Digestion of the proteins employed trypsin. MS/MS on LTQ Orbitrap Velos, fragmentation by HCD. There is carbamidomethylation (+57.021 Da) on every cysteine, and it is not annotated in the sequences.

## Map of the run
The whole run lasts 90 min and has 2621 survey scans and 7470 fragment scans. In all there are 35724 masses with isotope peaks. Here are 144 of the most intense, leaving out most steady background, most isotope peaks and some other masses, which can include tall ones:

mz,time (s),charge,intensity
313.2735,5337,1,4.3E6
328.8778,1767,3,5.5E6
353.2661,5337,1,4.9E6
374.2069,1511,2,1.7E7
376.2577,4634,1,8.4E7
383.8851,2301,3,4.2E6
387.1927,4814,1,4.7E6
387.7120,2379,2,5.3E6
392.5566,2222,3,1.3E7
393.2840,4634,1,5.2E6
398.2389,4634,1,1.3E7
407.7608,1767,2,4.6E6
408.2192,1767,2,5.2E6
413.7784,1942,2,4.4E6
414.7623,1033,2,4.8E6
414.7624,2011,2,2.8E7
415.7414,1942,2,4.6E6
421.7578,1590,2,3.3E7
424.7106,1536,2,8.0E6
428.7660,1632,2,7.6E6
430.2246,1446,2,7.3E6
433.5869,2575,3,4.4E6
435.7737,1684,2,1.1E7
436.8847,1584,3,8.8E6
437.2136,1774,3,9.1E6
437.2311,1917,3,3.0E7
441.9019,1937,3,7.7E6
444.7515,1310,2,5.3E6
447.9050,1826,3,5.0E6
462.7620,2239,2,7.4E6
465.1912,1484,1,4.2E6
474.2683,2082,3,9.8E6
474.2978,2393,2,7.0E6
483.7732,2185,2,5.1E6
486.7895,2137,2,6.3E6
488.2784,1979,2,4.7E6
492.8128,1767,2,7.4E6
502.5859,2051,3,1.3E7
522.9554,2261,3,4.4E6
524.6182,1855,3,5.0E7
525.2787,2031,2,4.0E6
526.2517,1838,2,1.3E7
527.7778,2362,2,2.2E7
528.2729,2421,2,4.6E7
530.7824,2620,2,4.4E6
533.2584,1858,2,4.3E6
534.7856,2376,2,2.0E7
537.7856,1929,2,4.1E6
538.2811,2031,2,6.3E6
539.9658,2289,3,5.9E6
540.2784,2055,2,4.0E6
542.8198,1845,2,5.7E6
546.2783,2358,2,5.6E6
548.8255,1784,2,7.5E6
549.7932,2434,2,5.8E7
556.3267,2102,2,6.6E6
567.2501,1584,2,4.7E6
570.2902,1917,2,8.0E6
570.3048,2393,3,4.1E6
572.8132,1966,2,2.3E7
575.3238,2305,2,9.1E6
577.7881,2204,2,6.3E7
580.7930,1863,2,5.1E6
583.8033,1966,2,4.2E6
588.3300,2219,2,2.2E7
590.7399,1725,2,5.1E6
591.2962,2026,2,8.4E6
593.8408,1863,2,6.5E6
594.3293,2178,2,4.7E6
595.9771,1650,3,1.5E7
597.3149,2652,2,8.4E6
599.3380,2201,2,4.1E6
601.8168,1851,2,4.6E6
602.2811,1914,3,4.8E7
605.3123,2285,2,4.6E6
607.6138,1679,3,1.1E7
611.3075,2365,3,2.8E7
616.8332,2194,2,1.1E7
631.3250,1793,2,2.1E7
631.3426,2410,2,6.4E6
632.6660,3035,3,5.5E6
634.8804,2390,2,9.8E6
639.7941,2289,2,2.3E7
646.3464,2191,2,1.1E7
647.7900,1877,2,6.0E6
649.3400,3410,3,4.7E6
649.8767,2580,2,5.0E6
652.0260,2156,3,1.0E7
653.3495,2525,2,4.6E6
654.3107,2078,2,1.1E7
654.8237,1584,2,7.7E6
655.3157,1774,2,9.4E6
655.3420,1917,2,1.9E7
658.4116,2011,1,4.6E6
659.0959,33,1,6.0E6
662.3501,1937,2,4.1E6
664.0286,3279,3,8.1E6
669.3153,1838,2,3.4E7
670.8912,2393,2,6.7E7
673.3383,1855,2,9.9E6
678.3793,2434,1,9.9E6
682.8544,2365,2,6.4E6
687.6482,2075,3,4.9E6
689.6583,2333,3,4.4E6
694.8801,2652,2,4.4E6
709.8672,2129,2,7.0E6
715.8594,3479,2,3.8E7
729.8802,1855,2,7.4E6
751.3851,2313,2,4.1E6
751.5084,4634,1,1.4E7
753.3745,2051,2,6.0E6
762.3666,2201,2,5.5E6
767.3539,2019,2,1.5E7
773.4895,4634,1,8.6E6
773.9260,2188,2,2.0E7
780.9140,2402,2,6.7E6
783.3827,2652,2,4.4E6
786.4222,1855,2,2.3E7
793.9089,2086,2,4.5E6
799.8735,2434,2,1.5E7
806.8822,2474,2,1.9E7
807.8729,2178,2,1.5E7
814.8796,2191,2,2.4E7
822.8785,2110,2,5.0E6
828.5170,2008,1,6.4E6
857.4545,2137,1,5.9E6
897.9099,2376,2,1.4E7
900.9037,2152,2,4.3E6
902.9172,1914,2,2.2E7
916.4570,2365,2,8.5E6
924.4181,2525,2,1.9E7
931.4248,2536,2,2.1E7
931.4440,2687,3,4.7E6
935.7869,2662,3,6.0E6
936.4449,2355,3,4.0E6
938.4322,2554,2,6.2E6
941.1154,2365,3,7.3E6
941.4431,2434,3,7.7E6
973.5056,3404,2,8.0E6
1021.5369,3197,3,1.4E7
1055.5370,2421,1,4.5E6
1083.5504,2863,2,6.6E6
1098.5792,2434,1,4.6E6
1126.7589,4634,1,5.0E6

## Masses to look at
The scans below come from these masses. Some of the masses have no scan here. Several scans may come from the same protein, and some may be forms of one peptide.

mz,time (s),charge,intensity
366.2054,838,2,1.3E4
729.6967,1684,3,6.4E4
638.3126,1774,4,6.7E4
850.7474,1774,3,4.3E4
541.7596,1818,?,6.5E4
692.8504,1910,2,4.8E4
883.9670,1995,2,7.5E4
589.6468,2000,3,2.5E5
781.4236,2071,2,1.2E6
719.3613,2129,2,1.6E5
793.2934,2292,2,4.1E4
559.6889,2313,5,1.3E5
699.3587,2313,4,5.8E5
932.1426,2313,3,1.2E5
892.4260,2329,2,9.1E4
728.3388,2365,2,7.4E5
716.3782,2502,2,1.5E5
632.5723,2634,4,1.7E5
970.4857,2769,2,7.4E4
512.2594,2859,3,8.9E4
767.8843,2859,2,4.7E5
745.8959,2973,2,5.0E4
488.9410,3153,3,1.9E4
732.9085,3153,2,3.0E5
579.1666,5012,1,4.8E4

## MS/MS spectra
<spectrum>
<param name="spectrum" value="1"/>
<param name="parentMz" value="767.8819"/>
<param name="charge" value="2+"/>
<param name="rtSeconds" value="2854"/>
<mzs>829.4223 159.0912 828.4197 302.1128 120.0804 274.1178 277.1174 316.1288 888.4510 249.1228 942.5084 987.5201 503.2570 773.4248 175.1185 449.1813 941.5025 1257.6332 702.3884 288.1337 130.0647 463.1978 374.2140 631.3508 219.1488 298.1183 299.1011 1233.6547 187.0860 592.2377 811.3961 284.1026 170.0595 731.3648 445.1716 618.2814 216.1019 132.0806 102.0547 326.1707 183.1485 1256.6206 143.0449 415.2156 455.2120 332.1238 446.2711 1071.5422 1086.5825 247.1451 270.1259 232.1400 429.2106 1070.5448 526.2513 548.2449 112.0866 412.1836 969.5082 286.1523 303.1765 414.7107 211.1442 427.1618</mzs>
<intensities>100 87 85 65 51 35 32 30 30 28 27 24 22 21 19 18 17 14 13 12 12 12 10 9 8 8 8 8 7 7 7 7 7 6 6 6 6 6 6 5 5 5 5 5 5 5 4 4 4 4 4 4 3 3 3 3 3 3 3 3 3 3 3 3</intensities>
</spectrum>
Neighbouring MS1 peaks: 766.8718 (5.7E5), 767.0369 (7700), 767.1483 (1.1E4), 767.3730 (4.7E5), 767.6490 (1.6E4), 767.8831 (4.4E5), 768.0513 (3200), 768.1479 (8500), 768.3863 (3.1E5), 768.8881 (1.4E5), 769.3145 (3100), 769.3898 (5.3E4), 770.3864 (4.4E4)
Peak labels:
y1 175.1185
y2 232.1400
y4 446.2711
y6 631.3508
y7 702.3884
y8 773.4248
y9 888.4510
y10 987.5201
y11 1086.5825
y12 1233.6547
b2 302.1128
b3 449.1813
b4 548.2449
y10-18 969.5082
b2-18 284.1026
a2 274.1178
internal-FV-28 219.1488
internal-FV 247.1451
imm R-17 112.0866
imm F 120.0804
imm W 159.0912
Best hit: DWFVVDAAGQTLGR
Assignment confidence: very high
Alternatives: none in contention

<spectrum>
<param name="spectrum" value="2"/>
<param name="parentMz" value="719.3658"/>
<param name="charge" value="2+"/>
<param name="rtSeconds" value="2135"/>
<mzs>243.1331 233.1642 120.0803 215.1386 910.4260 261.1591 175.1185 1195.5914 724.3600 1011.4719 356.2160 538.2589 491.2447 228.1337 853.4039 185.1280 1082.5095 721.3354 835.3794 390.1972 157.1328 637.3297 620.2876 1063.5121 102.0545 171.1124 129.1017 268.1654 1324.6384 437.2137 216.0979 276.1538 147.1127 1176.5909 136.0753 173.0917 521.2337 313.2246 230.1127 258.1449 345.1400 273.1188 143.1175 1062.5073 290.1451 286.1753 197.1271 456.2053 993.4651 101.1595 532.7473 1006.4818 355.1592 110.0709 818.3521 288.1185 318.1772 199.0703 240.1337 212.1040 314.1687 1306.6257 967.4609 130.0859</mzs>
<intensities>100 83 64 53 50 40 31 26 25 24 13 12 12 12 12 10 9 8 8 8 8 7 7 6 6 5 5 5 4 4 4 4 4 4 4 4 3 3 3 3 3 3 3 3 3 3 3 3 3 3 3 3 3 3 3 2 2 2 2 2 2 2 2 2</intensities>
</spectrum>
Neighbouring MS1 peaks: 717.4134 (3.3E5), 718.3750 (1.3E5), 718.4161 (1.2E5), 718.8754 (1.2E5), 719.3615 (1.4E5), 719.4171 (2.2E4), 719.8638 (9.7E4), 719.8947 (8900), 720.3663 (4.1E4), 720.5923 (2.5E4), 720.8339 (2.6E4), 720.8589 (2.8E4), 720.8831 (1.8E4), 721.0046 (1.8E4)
Peak labels: none
Best hit: none found

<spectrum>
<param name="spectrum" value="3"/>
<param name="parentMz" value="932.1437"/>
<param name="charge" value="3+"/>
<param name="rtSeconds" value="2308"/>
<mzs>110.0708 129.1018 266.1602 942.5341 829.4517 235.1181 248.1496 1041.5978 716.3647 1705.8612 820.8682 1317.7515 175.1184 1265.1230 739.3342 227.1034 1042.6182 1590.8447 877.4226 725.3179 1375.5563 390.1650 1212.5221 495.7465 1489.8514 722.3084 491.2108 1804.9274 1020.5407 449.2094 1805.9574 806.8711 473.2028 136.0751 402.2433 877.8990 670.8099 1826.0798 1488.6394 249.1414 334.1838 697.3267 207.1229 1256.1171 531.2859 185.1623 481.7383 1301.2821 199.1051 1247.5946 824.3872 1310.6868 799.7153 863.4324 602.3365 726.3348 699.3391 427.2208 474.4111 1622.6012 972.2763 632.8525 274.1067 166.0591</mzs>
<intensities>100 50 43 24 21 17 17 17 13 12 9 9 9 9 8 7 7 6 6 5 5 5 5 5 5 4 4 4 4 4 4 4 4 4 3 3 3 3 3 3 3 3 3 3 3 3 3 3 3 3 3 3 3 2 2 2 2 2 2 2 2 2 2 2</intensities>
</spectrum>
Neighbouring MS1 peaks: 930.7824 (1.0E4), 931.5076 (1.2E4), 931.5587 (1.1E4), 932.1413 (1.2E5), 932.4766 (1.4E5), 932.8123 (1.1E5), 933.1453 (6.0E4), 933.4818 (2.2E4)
Peak labels:
y1 175.1184
y3 402.2433
y4 531.2859
y5 602.3365
y6 716.3647
y7 829.4517
y8 942.5341
y9 1041.5978
y11 1317.7515
y14 1590.8447
y15 1705.8612
y16 1804.9274
y22^2+ 1265.1230
b2 266.1602
b7^2+ 427.2208
b8^2+ 495.7465
b13^2+ 739.3342
b14^2+ 820.8682
b15^2+ 877.4226
y6-17 699.3391
y22-18^2+ 1256.1171
b2-18 248.1496
internal-TP 199.1051
internal-PH-28 207.1229
internal-PE 227.1034
internal-PH 235.1181
internal-PHV 334.1838
internal-PEY 390.1650
internal-PHVD 449.2094
internal-PEYT 491.2108
internal-PEYTPH 725.3179
imm H 110.0708
imm Y 136.0751
Best hit: HKPEYTPHVDTGDYIVIINAEQVR
Assignment confidence: very high
Alternatives: none in contention

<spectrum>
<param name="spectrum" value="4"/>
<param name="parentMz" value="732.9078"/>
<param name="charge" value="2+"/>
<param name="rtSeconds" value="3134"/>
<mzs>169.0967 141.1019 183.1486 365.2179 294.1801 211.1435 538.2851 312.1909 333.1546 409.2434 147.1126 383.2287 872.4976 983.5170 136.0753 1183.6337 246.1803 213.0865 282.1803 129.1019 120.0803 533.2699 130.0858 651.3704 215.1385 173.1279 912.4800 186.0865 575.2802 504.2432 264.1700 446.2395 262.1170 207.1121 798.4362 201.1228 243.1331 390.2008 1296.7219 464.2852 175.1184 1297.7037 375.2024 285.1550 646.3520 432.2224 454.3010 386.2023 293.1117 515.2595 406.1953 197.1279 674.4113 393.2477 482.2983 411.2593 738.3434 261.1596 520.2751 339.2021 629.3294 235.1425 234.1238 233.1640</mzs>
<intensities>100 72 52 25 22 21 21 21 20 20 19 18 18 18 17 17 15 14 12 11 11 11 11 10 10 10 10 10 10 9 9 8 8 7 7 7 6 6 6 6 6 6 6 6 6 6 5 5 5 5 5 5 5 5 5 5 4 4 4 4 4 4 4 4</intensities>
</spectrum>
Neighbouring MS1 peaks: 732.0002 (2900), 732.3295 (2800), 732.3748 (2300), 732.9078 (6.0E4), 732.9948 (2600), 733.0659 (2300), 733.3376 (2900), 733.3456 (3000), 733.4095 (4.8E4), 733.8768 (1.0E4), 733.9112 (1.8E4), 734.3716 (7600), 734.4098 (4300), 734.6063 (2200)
Peak labels:
y1 147.1126
y2 246.1803
y3 409.2434
y4 538.2851
y5 651.3704
y6 798.4362
y7 912.4800
y8 983.5170
y10 1183.6337
y11 1296.7219
b2 169.0967
b3 282.1803
b4 383.2287
b5 482.2983
y1-18 129.1019
y1-17 130.0858
y4-18 520.2751
b3-18 264.1700
b4-18 365.2179
b5-18 464.2852
a2 141.1019
a5 454.3010
internal-TV-28 173.1279
internal-PI-28 183.1486
internal-AN 186.0865
internal-IT-18 197.1279
internal-TV 201.1228
internal-PI 211.1435
internal-IT 215.1385
internal-FI-28 233.1640
internal-NF-28 234.1238
internal-IE 243.1331
internal-FI 261.1596
internal-NF 262.1170
internal-VAN 285.1550
internal-EY 293.1117
internal-PIT-18 294.1801
internal-PIT 312.1909
internal-ANF 333.1546
internal-NFI 375.2024
internal-TVAN 386.2023
internal-FIE 390.2008
internal-IEY 406.1953
internal-PITV 411.2593
internal-VANF 432.2224
internal-ANFI 446.2395
internal-NFIE 504.2432
imm F 120.0803
imm Y 136.0753
Best hit: APITVANFIEYVK
Assignment confidence: very high
Alternatives: none in contention

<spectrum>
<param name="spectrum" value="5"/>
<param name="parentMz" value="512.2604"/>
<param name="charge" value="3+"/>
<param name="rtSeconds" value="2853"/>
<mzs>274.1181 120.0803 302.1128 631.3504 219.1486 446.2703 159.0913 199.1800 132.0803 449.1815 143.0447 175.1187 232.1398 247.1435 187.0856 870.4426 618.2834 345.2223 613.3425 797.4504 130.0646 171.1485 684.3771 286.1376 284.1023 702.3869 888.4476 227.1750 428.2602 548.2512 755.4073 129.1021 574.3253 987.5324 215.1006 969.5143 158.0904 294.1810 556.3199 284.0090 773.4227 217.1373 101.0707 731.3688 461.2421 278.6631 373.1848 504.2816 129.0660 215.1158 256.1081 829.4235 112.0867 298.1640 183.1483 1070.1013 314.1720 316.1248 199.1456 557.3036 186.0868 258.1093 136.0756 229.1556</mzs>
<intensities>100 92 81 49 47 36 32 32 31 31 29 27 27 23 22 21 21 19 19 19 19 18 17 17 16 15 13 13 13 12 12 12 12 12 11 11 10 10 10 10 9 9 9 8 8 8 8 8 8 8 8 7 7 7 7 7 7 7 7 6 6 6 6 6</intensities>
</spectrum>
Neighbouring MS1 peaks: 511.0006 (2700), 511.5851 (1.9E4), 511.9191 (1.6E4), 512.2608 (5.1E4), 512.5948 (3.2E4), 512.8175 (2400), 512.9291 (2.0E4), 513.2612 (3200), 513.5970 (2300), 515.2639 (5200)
Same neutral mass as scan 1, at another charge and at about the same time. Recurring here: that scan's b4, y1, y2, y4, y6, y7, y8 and y9.
Peak labels:
y1 175.1187
y2 232.1398
y3 345.2223
y4 446.2703
y5 574.3253
y6 631.3504
y7 702.3869
y8 773.4227
y9 888.4476
b2 302.1128
b3 449.1815
b4 548.2512
y1-17 158.0904
y2-17 215.1158
y4-18 428.2602
y5-18 556.3199
y5-17 557.3036
y5-18^2+ 278.6631
y6-18 613.3425
y7-18 684.3771
y8-18 755.4073
y9-18 870.4426
y10-18 969.5143
b2-18 284.1023
a2 274.1181
internal-AG 129.0660
internal-VV-28 171.1485
internal-GQ 186.0868
internal-VV 199.1456
internal-VD 215.1006
internal-FV-28 219.1486
internal-FV 247.1435
internal-DAA 258.1093
internal-VDA 286.1376
internal-VVD 314.1720
imm Q 101.0707
imm R-17 112.0867
imm F 120.0803
imm W 159.0913
Best hit: DWFVVDAAGQTLGR
Assignment confidence: very high
Alternatives: none in contention

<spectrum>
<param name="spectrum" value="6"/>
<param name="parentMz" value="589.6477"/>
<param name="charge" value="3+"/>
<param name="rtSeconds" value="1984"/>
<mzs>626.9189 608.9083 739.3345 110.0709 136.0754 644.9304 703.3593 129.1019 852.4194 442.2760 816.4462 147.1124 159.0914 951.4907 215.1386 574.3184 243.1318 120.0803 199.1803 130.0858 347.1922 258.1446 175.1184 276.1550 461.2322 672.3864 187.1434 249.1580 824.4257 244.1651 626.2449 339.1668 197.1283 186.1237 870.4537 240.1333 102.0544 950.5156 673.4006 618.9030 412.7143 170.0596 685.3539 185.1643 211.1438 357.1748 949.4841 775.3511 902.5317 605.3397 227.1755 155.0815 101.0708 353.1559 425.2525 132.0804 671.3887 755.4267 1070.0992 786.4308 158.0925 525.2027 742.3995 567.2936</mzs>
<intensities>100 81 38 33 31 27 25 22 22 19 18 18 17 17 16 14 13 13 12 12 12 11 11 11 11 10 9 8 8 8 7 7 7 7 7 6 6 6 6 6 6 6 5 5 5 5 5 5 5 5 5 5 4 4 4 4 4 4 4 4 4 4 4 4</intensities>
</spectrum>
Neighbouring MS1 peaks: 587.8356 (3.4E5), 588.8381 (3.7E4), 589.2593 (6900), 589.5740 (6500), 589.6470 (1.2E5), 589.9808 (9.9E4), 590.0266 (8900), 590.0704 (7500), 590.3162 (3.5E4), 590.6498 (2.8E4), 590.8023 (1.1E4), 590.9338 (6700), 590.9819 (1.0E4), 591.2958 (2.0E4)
Peak labels:
y1 147.1124
y2 276.1550
y3 347.1922
y4 461.2322
y5 574.3184
y6 703.3593
y7 816.4462
b2 215.1386
b7 739.3345
b8 852.4194
b9 951.4907
y1-18 129.1019
y1-17 130.0858
y2-18 258.1446
y6-18 685.3539
b2-18 197.1283
a2 187.1434
a8 824.4257
internal-ELN-18 339.1668
internal-TNH 353.1559
internal-ELN 357.1748
imm E 102.0544
imm H 110.0709
Best hit: LTTNHGDIVIELNAEK
Assignment confidence: very high
Alternatives: none in contention

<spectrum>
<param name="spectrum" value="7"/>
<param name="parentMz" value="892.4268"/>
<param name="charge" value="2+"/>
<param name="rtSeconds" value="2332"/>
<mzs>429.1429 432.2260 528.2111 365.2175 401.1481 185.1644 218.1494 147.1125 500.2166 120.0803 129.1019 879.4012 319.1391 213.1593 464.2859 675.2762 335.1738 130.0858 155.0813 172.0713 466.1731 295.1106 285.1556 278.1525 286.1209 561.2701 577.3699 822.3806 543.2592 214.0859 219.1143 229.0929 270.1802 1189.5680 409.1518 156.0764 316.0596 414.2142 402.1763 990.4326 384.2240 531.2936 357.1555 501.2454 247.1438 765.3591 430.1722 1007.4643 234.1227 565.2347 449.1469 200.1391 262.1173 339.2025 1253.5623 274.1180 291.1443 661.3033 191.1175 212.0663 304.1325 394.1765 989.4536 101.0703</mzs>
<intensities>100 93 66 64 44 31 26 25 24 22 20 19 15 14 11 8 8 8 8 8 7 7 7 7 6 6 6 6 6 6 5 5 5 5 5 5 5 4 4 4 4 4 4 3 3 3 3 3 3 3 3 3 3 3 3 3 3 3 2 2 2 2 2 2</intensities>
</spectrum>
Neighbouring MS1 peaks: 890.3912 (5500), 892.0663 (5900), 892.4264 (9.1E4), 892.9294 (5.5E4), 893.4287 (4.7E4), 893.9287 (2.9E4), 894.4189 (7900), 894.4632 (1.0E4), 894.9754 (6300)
Peak labels:
y1 147.1125
y2 278.1525
y3 335.1738
y4 432.2260
y5 561.2701
y7 765.3591
y8 822.3806
y9 879.4012
y10 1007.4643
y12 1253.5623
b2 213.1593
b3 270.1802
b4 384.2240
b5 531.2936
y1-18 129.1019
y1-17 130.0858
y4-18 414.2142
y5-18 543.2592
y10-18 989.4536
y10-17 990.4326
y12-64 1189.5680
b6-17 661.3033
a2 185.1644
internal-GGG 172.0713
internal-GGF 262.1173
internal-IGN 285.1556
internal-PGM 286.1209
internal-GNF 319.1391
internal-FM(+15.99)V 394.1765
internal-NFM(+15.99) 409.1518
internal-GNFM(+15.99) 466.1731
imm Q 101.0703
imm F 120.0803
Best hit: VIGNFM(+15.99)VQGGGFEPGMK
Assignment confidence: very high
Alternatives: none in contention

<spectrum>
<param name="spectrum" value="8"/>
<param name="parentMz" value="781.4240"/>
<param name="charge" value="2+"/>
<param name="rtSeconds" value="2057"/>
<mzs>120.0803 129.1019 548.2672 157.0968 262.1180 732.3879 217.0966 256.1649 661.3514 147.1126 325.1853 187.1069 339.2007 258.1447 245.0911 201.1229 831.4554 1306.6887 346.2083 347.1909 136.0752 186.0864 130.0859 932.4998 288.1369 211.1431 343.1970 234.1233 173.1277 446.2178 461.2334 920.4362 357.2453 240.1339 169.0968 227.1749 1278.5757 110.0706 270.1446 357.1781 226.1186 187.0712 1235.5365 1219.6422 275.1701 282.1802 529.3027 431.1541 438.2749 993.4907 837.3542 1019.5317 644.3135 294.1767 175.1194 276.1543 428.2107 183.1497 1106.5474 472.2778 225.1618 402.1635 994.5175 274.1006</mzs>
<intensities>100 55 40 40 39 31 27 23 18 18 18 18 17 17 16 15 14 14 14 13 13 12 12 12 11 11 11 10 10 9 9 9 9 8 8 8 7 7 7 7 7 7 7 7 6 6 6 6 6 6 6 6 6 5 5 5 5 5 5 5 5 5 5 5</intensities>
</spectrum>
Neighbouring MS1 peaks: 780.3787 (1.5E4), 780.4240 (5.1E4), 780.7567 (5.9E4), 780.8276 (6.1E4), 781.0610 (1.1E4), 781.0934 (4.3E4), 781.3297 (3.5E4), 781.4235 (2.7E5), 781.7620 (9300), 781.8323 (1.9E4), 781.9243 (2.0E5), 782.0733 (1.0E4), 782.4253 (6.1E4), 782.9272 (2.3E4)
Peak labels:
y1 147.1126
y2 275.1701
y3 346.2083
y8 831.4554
y9 932.4998
y10 1019.5317
y12 1219.6422
y13 1306.6887
b2 157.0968
b3 256.1649
b4 343.1970
y1-17 130.0859
y2-17 258.1447
b4-18 325.1853
b5-18 438.2749
a2 129.1019
Best hit: GVVSLSSTAAVTE(+14.02)AQK
Assignment confidence: moderate
Alternatives: none in contention

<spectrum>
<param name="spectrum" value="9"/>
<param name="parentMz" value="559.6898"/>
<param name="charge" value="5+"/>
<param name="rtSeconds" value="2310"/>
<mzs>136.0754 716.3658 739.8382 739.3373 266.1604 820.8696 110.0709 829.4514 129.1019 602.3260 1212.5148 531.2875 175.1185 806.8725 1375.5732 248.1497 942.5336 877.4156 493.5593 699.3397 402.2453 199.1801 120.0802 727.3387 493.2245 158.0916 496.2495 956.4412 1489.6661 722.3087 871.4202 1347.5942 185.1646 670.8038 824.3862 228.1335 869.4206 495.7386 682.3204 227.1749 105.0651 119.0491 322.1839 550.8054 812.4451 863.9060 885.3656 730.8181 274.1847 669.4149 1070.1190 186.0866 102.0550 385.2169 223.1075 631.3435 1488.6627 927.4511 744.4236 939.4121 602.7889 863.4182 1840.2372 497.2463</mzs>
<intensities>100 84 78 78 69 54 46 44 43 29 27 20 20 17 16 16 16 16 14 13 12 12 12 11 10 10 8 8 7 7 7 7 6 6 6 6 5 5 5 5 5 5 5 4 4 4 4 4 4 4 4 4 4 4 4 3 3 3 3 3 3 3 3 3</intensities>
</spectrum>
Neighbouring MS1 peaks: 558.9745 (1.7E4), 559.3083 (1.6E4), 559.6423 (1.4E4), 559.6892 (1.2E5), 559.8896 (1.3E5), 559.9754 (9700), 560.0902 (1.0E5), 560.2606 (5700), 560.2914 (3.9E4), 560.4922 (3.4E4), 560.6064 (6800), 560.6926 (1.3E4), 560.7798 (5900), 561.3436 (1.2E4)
The same neutral mass as scan 3, in a different charge state and at about the same time. The peaks in common include that scan's b15^2+, y1, y3, y4, y5, y6, y7 and y8.
Peak labels:
y1 175.1185
y2 274.1847
y3 402.2453
y4 531.2875
y5 602.3260
y6 716.3658
y7 829.4514
y8 942.5336
b2 266.1604
b8^2+ 495.7386
b10^2+ 602.7889
b13^2+ 739.3373
b13^3+ 493.2245
b14^2+ 820.8696
b15^2+ 877.4156
y1-17 158.0916
y3-17 385.2169
y6-17 699.3397
b2-18 248.1497
b13-17^2+ 730.8181
internal-NA 186.0866
internal-II-28 199.1801
internal-II 227.1749
internal-IN 228.1335
imm E 102.0550
imm H 110.0709
imm Y 136.0754
b13^3+ iso1 493.5593
b13^2+ iso1 739.8382
Best hit: HKPEYTPHVDTGDYIVIINAEQVR
Assignment confidence: very high
Alternatives: none in contention

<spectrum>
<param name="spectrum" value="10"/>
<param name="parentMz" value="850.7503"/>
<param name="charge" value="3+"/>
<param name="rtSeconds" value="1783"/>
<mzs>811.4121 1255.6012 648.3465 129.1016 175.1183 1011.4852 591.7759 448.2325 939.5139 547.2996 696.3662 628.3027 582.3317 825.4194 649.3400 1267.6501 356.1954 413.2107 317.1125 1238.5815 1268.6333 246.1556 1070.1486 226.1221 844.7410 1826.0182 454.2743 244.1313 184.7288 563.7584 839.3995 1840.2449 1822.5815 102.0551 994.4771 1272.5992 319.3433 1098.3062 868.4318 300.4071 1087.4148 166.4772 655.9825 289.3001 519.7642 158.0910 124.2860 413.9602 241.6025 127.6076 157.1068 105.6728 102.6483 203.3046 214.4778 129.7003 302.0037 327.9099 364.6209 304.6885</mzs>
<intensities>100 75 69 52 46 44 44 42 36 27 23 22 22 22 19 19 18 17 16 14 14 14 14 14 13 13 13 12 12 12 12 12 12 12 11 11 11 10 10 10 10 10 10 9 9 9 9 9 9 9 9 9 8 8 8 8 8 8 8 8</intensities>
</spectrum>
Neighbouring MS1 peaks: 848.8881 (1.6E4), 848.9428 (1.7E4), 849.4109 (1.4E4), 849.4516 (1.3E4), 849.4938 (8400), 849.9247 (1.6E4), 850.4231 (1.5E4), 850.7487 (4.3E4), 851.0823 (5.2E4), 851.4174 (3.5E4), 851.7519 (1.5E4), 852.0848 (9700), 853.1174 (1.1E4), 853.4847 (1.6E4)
Peak labels:
y1 175.1183
y2 246.1556
y4 448.2325
y5 547.2996
y6 648.3465
y7 811.4121
y8 939.5139
y11 1255.6012
y11^2+ 628.3027
b4 454.2743
b5 582.3317
b6 696.3662
b7 825.4194
b7^2+ 413.2107
b9 1011.4852
b11^2+ 591.7759
y1-18 157.1068
y1-17 158.0910
y11-17 1238.5815
precursor-18^3+ 844.7410
imm E 102.0551
Best hit: RPSIQNEADNGLSNDKYTVAMAR
Assignment confidence: very high
Alternatives: none in contention

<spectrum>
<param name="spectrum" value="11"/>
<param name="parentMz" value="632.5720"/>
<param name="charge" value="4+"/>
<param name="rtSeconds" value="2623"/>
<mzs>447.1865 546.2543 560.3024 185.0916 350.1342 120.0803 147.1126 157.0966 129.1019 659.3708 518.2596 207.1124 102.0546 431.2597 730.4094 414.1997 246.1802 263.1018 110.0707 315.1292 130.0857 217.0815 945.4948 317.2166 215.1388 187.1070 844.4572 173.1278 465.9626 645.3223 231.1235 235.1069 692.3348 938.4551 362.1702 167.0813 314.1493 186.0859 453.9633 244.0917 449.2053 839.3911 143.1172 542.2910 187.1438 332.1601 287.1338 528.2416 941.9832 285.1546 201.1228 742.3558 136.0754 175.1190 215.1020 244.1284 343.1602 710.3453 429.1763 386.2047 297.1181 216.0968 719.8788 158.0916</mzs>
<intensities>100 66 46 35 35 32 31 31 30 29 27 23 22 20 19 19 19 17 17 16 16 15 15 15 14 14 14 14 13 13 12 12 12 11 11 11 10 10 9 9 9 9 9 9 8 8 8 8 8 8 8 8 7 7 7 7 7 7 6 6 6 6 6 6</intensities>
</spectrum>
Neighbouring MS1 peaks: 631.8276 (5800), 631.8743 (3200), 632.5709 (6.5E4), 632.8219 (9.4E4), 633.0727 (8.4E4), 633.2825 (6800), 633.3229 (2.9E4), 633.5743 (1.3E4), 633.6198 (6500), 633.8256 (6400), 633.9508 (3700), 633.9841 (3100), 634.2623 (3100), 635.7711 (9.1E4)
Peak labels:
y1 147.1126
y2 246.1802
y3 317.2166
y4 431.2597
y5 560.3024
y6 659.3708
y7 730.4094
y8 844.4572
y9 945.4948
y13^2+ 719.8788
y17^2+ 941.9832
b2 185.0916
b3 332.1601
b4 447.1865
b5 546.2543
b6 645.3223
b13^2+ 742.3558
y1-18 129.1019
y1-17 130.0857
y5-18 542.2910
b2-18 167.0813
b3-18 314.1493
b4-18 429.1763
b5-18 528.2416
a2 157.0966
a5 518.2596
internal-NA-28 158.0916
internal-VT-28 173.1278
internal-NA 186.0859
internal-VS 187.1070
internal-VT 201.1228
internal-SF-28 207.1124
internal-DV 215.1020
internal-TN 216.0968
internal-SE 217.0815
internal-SF 235.1069
internal-EN 244.0917
internal-DK 244.1284
internal-FD 263.1018
internal-NAV 285.1546
internal-TNA 287.1338
internal-ENA-18 297.1181
internal-ENA 315.1292
internal-VEN 343.1602
internal-SFD 350.1342
internal-FDV 362.1702
internal-VTNA 386.2047
internal-NAVE 414.1997
internal-SFDV 449.2053
imm E 102.0546
imm H 110.0707
imm F 120.0803
Best hit: PSFDVVSELDKHEVTNAVENAVK
Assignment confidence: very high
Alternatives: none in contention

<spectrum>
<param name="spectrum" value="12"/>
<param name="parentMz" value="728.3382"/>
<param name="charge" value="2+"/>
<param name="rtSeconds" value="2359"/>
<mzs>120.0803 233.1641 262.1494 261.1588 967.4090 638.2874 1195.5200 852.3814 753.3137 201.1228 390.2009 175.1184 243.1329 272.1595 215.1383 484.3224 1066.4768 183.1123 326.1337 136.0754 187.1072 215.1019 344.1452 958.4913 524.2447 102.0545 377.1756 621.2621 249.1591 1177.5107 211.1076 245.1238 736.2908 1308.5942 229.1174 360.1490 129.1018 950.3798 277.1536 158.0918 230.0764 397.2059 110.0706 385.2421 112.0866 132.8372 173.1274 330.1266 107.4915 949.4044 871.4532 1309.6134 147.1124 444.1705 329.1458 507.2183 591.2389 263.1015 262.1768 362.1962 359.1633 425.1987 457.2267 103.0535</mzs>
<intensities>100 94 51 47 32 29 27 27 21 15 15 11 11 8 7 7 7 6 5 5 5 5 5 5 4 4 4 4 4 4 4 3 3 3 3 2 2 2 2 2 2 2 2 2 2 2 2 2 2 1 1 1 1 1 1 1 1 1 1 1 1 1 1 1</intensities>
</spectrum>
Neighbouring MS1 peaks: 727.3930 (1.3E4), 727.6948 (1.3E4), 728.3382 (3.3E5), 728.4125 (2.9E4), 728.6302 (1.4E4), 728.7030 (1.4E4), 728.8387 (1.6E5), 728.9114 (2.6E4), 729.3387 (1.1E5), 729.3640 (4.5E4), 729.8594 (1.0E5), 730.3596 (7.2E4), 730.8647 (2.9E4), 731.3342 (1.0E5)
Peak labels:
y1 175.1184
y2 262.1494
y3 377.1756
y4 524.2447
y5 638.2874
y6 753.3137
y7 852.3814
y8 967.4090
y9 1066.4768
y10 1195.5200
y11 1308.5942
b2 261.1588
b3 390.2009
y1-17 158.0918
y2-17 245.1238
y3-18 359.1633
y3-17 360.1490
y4-17 507.2183
y5-17 621.2621
y6-17 736.2908
y8-18 949.4044
y8-17 950.3798
b10-17 1177.5107
a2 233.1641
internal-VD-28 187.1072
internal-EV-28 201.1228
internal-EV-18 211.1076
internal-VD 215.1019
internal-LE-28 215.1383
internal-EV 229.1174
internal-DN 230.0764
internal-LE 243.1329
internal-FD 263.1015
internal-EVD-18 326.1337
internal-VDN 329.1458
internal-DVD 330.1266
internal-EVD 344.1452
internal-DVDN 444.1705
internal-LEVD 457.2267
imm E 102.0545
imm R-17 112.0866
imm F 120.0803
Best hit: FLEVDVDNFDSR
Assignment confidence: very high
Alternatives: none in contention

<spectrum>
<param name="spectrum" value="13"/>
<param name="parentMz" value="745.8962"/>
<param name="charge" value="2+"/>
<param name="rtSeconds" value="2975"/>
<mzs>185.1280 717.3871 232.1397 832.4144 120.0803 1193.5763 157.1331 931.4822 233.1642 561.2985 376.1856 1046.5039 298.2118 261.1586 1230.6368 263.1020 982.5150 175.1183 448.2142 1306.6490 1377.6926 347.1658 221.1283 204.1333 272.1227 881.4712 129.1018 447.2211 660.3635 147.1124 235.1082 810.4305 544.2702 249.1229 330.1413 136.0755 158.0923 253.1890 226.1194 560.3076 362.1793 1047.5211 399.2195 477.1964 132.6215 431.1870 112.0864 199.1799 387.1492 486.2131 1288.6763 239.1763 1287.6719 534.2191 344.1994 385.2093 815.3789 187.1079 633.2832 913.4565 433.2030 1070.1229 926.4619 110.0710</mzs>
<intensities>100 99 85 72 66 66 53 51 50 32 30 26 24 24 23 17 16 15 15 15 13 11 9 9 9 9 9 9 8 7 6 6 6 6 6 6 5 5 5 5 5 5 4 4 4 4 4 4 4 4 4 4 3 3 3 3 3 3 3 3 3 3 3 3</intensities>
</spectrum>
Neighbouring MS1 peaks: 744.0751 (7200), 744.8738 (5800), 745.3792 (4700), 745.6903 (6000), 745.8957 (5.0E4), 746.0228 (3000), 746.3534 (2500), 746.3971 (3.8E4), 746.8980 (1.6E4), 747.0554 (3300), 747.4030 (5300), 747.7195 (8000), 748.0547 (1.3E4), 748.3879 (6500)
Peak labels:
y1 175.1183
y2 232.1397
y3 347.1658
y4 448.2142
y5 561.2985
y6 660.3635
y7 717.3871
y8 832.4144
y9 931.4822
y10 1046.5039
y11 1193.5763
y12 1306.6490
y13 1377.6926
b2 185.1280
b3 298.2118
b5 560.3076
y1-17 158.0923
y3-17 330.1413
y4-17 431.1870
y5-17 544.2702
a2 157.1331
internal-IF-28 233.1642
internal-FD-28 235.1082
internal-IF 261.1586
internal-FD 263.1020
internal-VDG 272.1227
internal-IFD 376.1856
internal-DGVL 385.2093
internal-DVDG 387.1492
internal-AIFD 447.2211
internal-FDVD 477.1964
imm R-17 112.0864
imm F 120.0803
Best hit: LAIFDVDGVLTDGR
Assignment confidence: very high
Alternatives: none in contention

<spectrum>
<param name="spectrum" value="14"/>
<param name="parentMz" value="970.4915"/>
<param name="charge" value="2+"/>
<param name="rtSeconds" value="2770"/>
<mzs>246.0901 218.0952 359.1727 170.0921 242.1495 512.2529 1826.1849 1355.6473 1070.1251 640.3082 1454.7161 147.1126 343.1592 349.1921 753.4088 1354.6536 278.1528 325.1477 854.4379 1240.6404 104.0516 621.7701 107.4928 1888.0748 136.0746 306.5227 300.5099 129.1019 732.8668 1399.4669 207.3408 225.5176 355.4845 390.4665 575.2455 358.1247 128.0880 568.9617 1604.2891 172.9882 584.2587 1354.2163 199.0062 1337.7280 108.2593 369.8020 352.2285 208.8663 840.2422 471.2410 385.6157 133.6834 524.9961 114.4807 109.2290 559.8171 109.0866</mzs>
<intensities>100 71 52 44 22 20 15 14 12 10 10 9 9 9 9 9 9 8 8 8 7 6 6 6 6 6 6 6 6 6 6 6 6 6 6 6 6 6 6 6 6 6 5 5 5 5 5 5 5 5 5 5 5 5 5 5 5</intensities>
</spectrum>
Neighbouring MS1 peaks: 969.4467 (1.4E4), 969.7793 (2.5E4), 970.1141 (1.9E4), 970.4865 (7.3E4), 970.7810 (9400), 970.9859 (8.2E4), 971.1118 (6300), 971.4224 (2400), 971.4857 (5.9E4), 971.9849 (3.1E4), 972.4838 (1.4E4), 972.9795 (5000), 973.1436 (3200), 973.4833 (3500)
Peak labels:
y1 147.1126
y2 278.1528
y3 349.1921
y4 512.2529
y5 640.3082
y6 753.4088
y7 854.4379
y12 1354.6536
b2 246.0901
b3 359.1727
y1-18 129.1019
a2 218.0952
internal-IQ 242.1495
internal-QVD 343.1592
imm M 104.0516
imm Y 136.0746
y12 iso1 1355.6473
Best hit: NMIQVDLNGTTLQYAMK
Assignment confidence: high
Alternatives: none in contention

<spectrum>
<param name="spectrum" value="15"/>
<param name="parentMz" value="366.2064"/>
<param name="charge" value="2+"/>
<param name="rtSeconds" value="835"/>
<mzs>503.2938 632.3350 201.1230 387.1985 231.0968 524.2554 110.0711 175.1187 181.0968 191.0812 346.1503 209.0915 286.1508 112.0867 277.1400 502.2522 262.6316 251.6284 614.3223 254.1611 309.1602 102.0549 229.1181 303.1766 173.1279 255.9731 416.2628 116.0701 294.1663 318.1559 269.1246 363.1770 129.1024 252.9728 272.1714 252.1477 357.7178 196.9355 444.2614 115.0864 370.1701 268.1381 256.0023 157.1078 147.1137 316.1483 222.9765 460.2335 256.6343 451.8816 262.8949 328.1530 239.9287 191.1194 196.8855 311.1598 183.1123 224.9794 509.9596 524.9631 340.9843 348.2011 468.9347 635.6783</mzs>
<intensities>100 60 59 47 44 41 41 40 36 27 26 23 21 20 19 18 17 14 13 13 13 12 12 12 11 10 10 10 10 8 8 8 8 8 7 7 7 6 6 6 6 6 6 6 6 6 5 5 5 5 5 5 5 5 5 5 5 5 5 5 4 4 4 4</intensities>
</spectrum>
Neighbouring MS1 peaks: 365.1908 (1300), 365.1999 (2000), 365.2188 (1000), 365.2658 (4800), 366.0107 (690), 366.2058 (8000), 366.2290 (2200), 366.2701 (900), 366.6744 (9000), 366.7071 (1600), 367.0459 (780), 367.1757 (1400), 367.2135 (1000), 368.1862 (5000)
Peak labels:
y1 175.1187
y3 303.1766
y4 416.2628
y5 503.2938
y5^2+ 252.1477
b2 229.1181
b3 316.1483
y1-18 157.1078
y3-17 286.1508
a2 201.1230
imm R-17 112.0867
Best hit: DLSLAGR
Assignment confidence: low
Alternatives: DISLAGR (low)

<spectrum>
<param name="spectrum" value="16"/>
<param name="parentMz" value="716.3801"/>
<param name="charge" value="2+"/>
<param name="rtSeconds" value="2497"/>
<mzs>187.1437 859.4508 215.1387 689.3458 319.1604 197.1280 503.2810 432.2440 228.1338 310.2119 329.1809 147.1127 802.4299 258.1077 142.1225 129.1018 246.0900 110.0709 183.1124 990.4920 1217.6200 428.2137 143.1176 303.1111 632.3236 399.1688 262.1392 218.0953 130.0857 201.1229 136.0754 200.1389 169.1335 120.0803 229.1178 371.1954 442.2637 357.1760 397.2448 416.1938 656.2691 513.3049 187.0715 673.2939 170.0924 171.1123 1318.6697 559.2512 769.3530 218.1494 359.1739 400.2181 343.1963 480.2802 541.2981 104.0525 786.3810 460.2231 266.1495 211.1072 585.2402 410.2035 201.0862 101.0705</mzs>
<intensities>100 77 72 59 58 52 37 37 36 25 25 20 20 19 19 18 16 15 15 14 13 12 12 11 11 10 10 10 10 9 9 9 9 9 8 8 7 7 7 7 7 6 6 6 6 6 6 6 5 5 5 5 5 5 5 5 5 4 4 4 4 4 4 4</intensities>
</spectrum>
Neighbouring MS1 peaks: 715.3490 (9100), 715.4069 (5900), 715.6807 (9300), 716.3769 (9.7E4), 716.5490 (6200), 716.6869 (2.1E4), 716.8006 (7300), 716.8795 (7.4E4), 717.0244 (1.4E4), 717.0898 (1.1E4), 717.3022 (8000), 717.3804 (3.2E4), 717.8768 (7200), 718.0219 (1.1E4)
Peak labels: none
Best hit: no confident match

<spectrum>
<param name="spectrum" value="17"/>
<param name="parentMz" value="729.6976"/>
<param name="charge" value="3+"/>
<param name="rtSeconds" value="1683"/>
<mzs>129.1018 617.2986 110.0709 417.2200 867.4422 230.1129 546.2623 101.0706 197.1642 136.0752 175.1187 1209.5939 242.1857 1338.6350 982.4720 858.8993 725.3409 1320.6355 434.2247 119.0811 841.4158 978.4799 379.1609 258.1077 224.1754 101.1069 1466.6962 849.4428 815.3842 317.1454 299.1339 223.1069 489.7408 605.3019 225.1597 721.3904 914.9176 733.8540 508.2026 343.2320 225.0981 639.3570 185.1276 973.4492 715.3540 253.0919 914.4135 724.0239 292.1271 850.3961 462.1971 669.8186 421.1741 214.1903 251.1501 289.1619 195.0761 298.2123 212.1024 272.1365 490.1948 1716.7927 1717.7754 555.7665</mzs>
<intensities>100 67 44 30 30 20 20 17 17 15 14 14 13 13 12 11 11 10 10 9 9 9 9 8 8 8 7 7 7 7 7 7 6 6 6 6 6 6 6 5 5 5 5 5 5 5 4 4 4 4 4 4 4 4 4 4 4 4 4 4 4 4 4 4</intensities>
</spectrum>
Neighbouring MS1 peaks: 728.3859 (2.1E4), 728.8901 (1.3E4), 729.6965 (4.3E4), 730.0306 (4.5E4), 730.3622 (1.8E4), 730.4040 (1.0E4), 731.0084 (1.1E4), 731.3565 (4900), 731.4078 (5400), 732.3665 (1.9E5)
Peak labels: none
Best hit: not identified

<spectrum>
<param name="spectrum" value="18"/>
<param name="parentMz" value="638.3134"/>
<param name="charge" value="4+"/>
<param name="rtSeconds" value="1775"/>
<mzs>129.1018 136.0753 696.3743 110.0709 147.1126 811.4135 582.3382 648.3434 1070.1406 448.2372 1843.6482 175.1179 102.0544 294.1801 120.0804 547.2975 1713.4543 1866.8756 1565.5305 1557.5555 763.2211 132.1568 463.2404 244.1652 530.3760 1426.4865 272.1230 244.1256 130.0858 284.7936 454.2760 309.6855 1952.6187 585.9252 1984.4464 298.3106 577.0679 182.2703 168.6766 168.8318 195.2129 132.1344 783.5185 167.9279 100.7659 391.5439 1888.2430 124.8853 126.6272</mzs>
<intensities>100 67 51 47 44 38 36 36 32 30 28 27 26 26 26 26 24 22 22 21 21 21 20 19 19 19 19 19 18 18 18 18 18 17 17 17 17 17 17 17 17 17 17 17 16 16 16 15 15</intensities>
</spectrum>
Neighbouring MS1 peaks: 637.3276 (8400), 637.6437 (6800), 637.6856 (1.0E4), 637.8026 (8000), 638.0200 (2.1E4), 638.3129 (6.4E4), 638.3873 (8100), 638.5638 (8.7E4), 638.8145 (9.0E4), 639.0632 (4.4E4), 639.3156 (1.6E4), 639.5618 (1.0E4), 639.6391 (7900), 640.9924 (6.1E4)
The same neutral mass as scan 10, at another charge and at about the same time. Recurring here: that scan's b4, b5, b6, y1, y4, y5, y6 and y7.
Peak labels:
y1 175.1179
y4 448.2372
y5 547.2975
y6 648.3434
y7 811.4135
b4 454.2760
b5 582.3382
b6 696.3743
imm E 102.0544
imm Y 136.0753
Best hit: RPSIQNEADNGLSNDKYTVAMAR
Assignment confidence: high
Alternatives: none in contention

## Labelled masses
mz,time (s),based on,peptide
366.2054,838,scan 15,DLSLAGR (only a guess)
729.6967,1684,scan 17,unlabelled
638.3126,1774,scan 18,RPSIQNEADNGLSNDKYTVAMAR
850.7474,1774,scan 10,RPSIQNEADNGLSNDKYTVAMAR
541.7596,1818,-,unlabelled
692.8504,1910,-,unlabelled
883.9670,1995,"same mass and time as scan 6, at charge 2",LTTNHGDIVIELNAEK
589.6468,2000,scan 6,LTTNHGDIVIELNAEK
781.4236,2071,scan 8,GVVSLSSTAAVTE(+14.02)AQK (uncertain)
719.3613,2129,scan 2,unlabelled
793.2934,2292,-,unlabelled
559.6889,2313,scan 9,HKPEYTPHVDTGDYIVIINAEQVR
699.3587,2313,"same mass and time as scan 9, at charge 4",HKPEYTPHVDTGDYIVIINAEQVR
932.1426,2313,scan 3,HKPEYTPHVDTGDYIVIINAEQVR
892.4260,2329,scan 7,VIGNFM(+15.99)VQGGGFEPGMK
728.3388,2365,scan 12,FLEVDVDNFDSR
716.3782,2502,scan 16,unlabelled
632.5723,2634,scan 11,PSFDVVSELDKHEVTNAVENAVK
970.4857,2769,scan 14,NMIQVDLNGTTLQYAMK
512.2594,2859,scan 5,DWFVVDAAGQTLGR
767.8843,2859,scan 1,DWFVVDAAGQTLGR
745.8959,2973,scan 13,LAIFDVDGVLTDGR
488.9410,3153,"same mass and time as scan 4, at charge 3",APITVANFIEYVK
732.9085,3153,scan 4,APITVANFIEYVK
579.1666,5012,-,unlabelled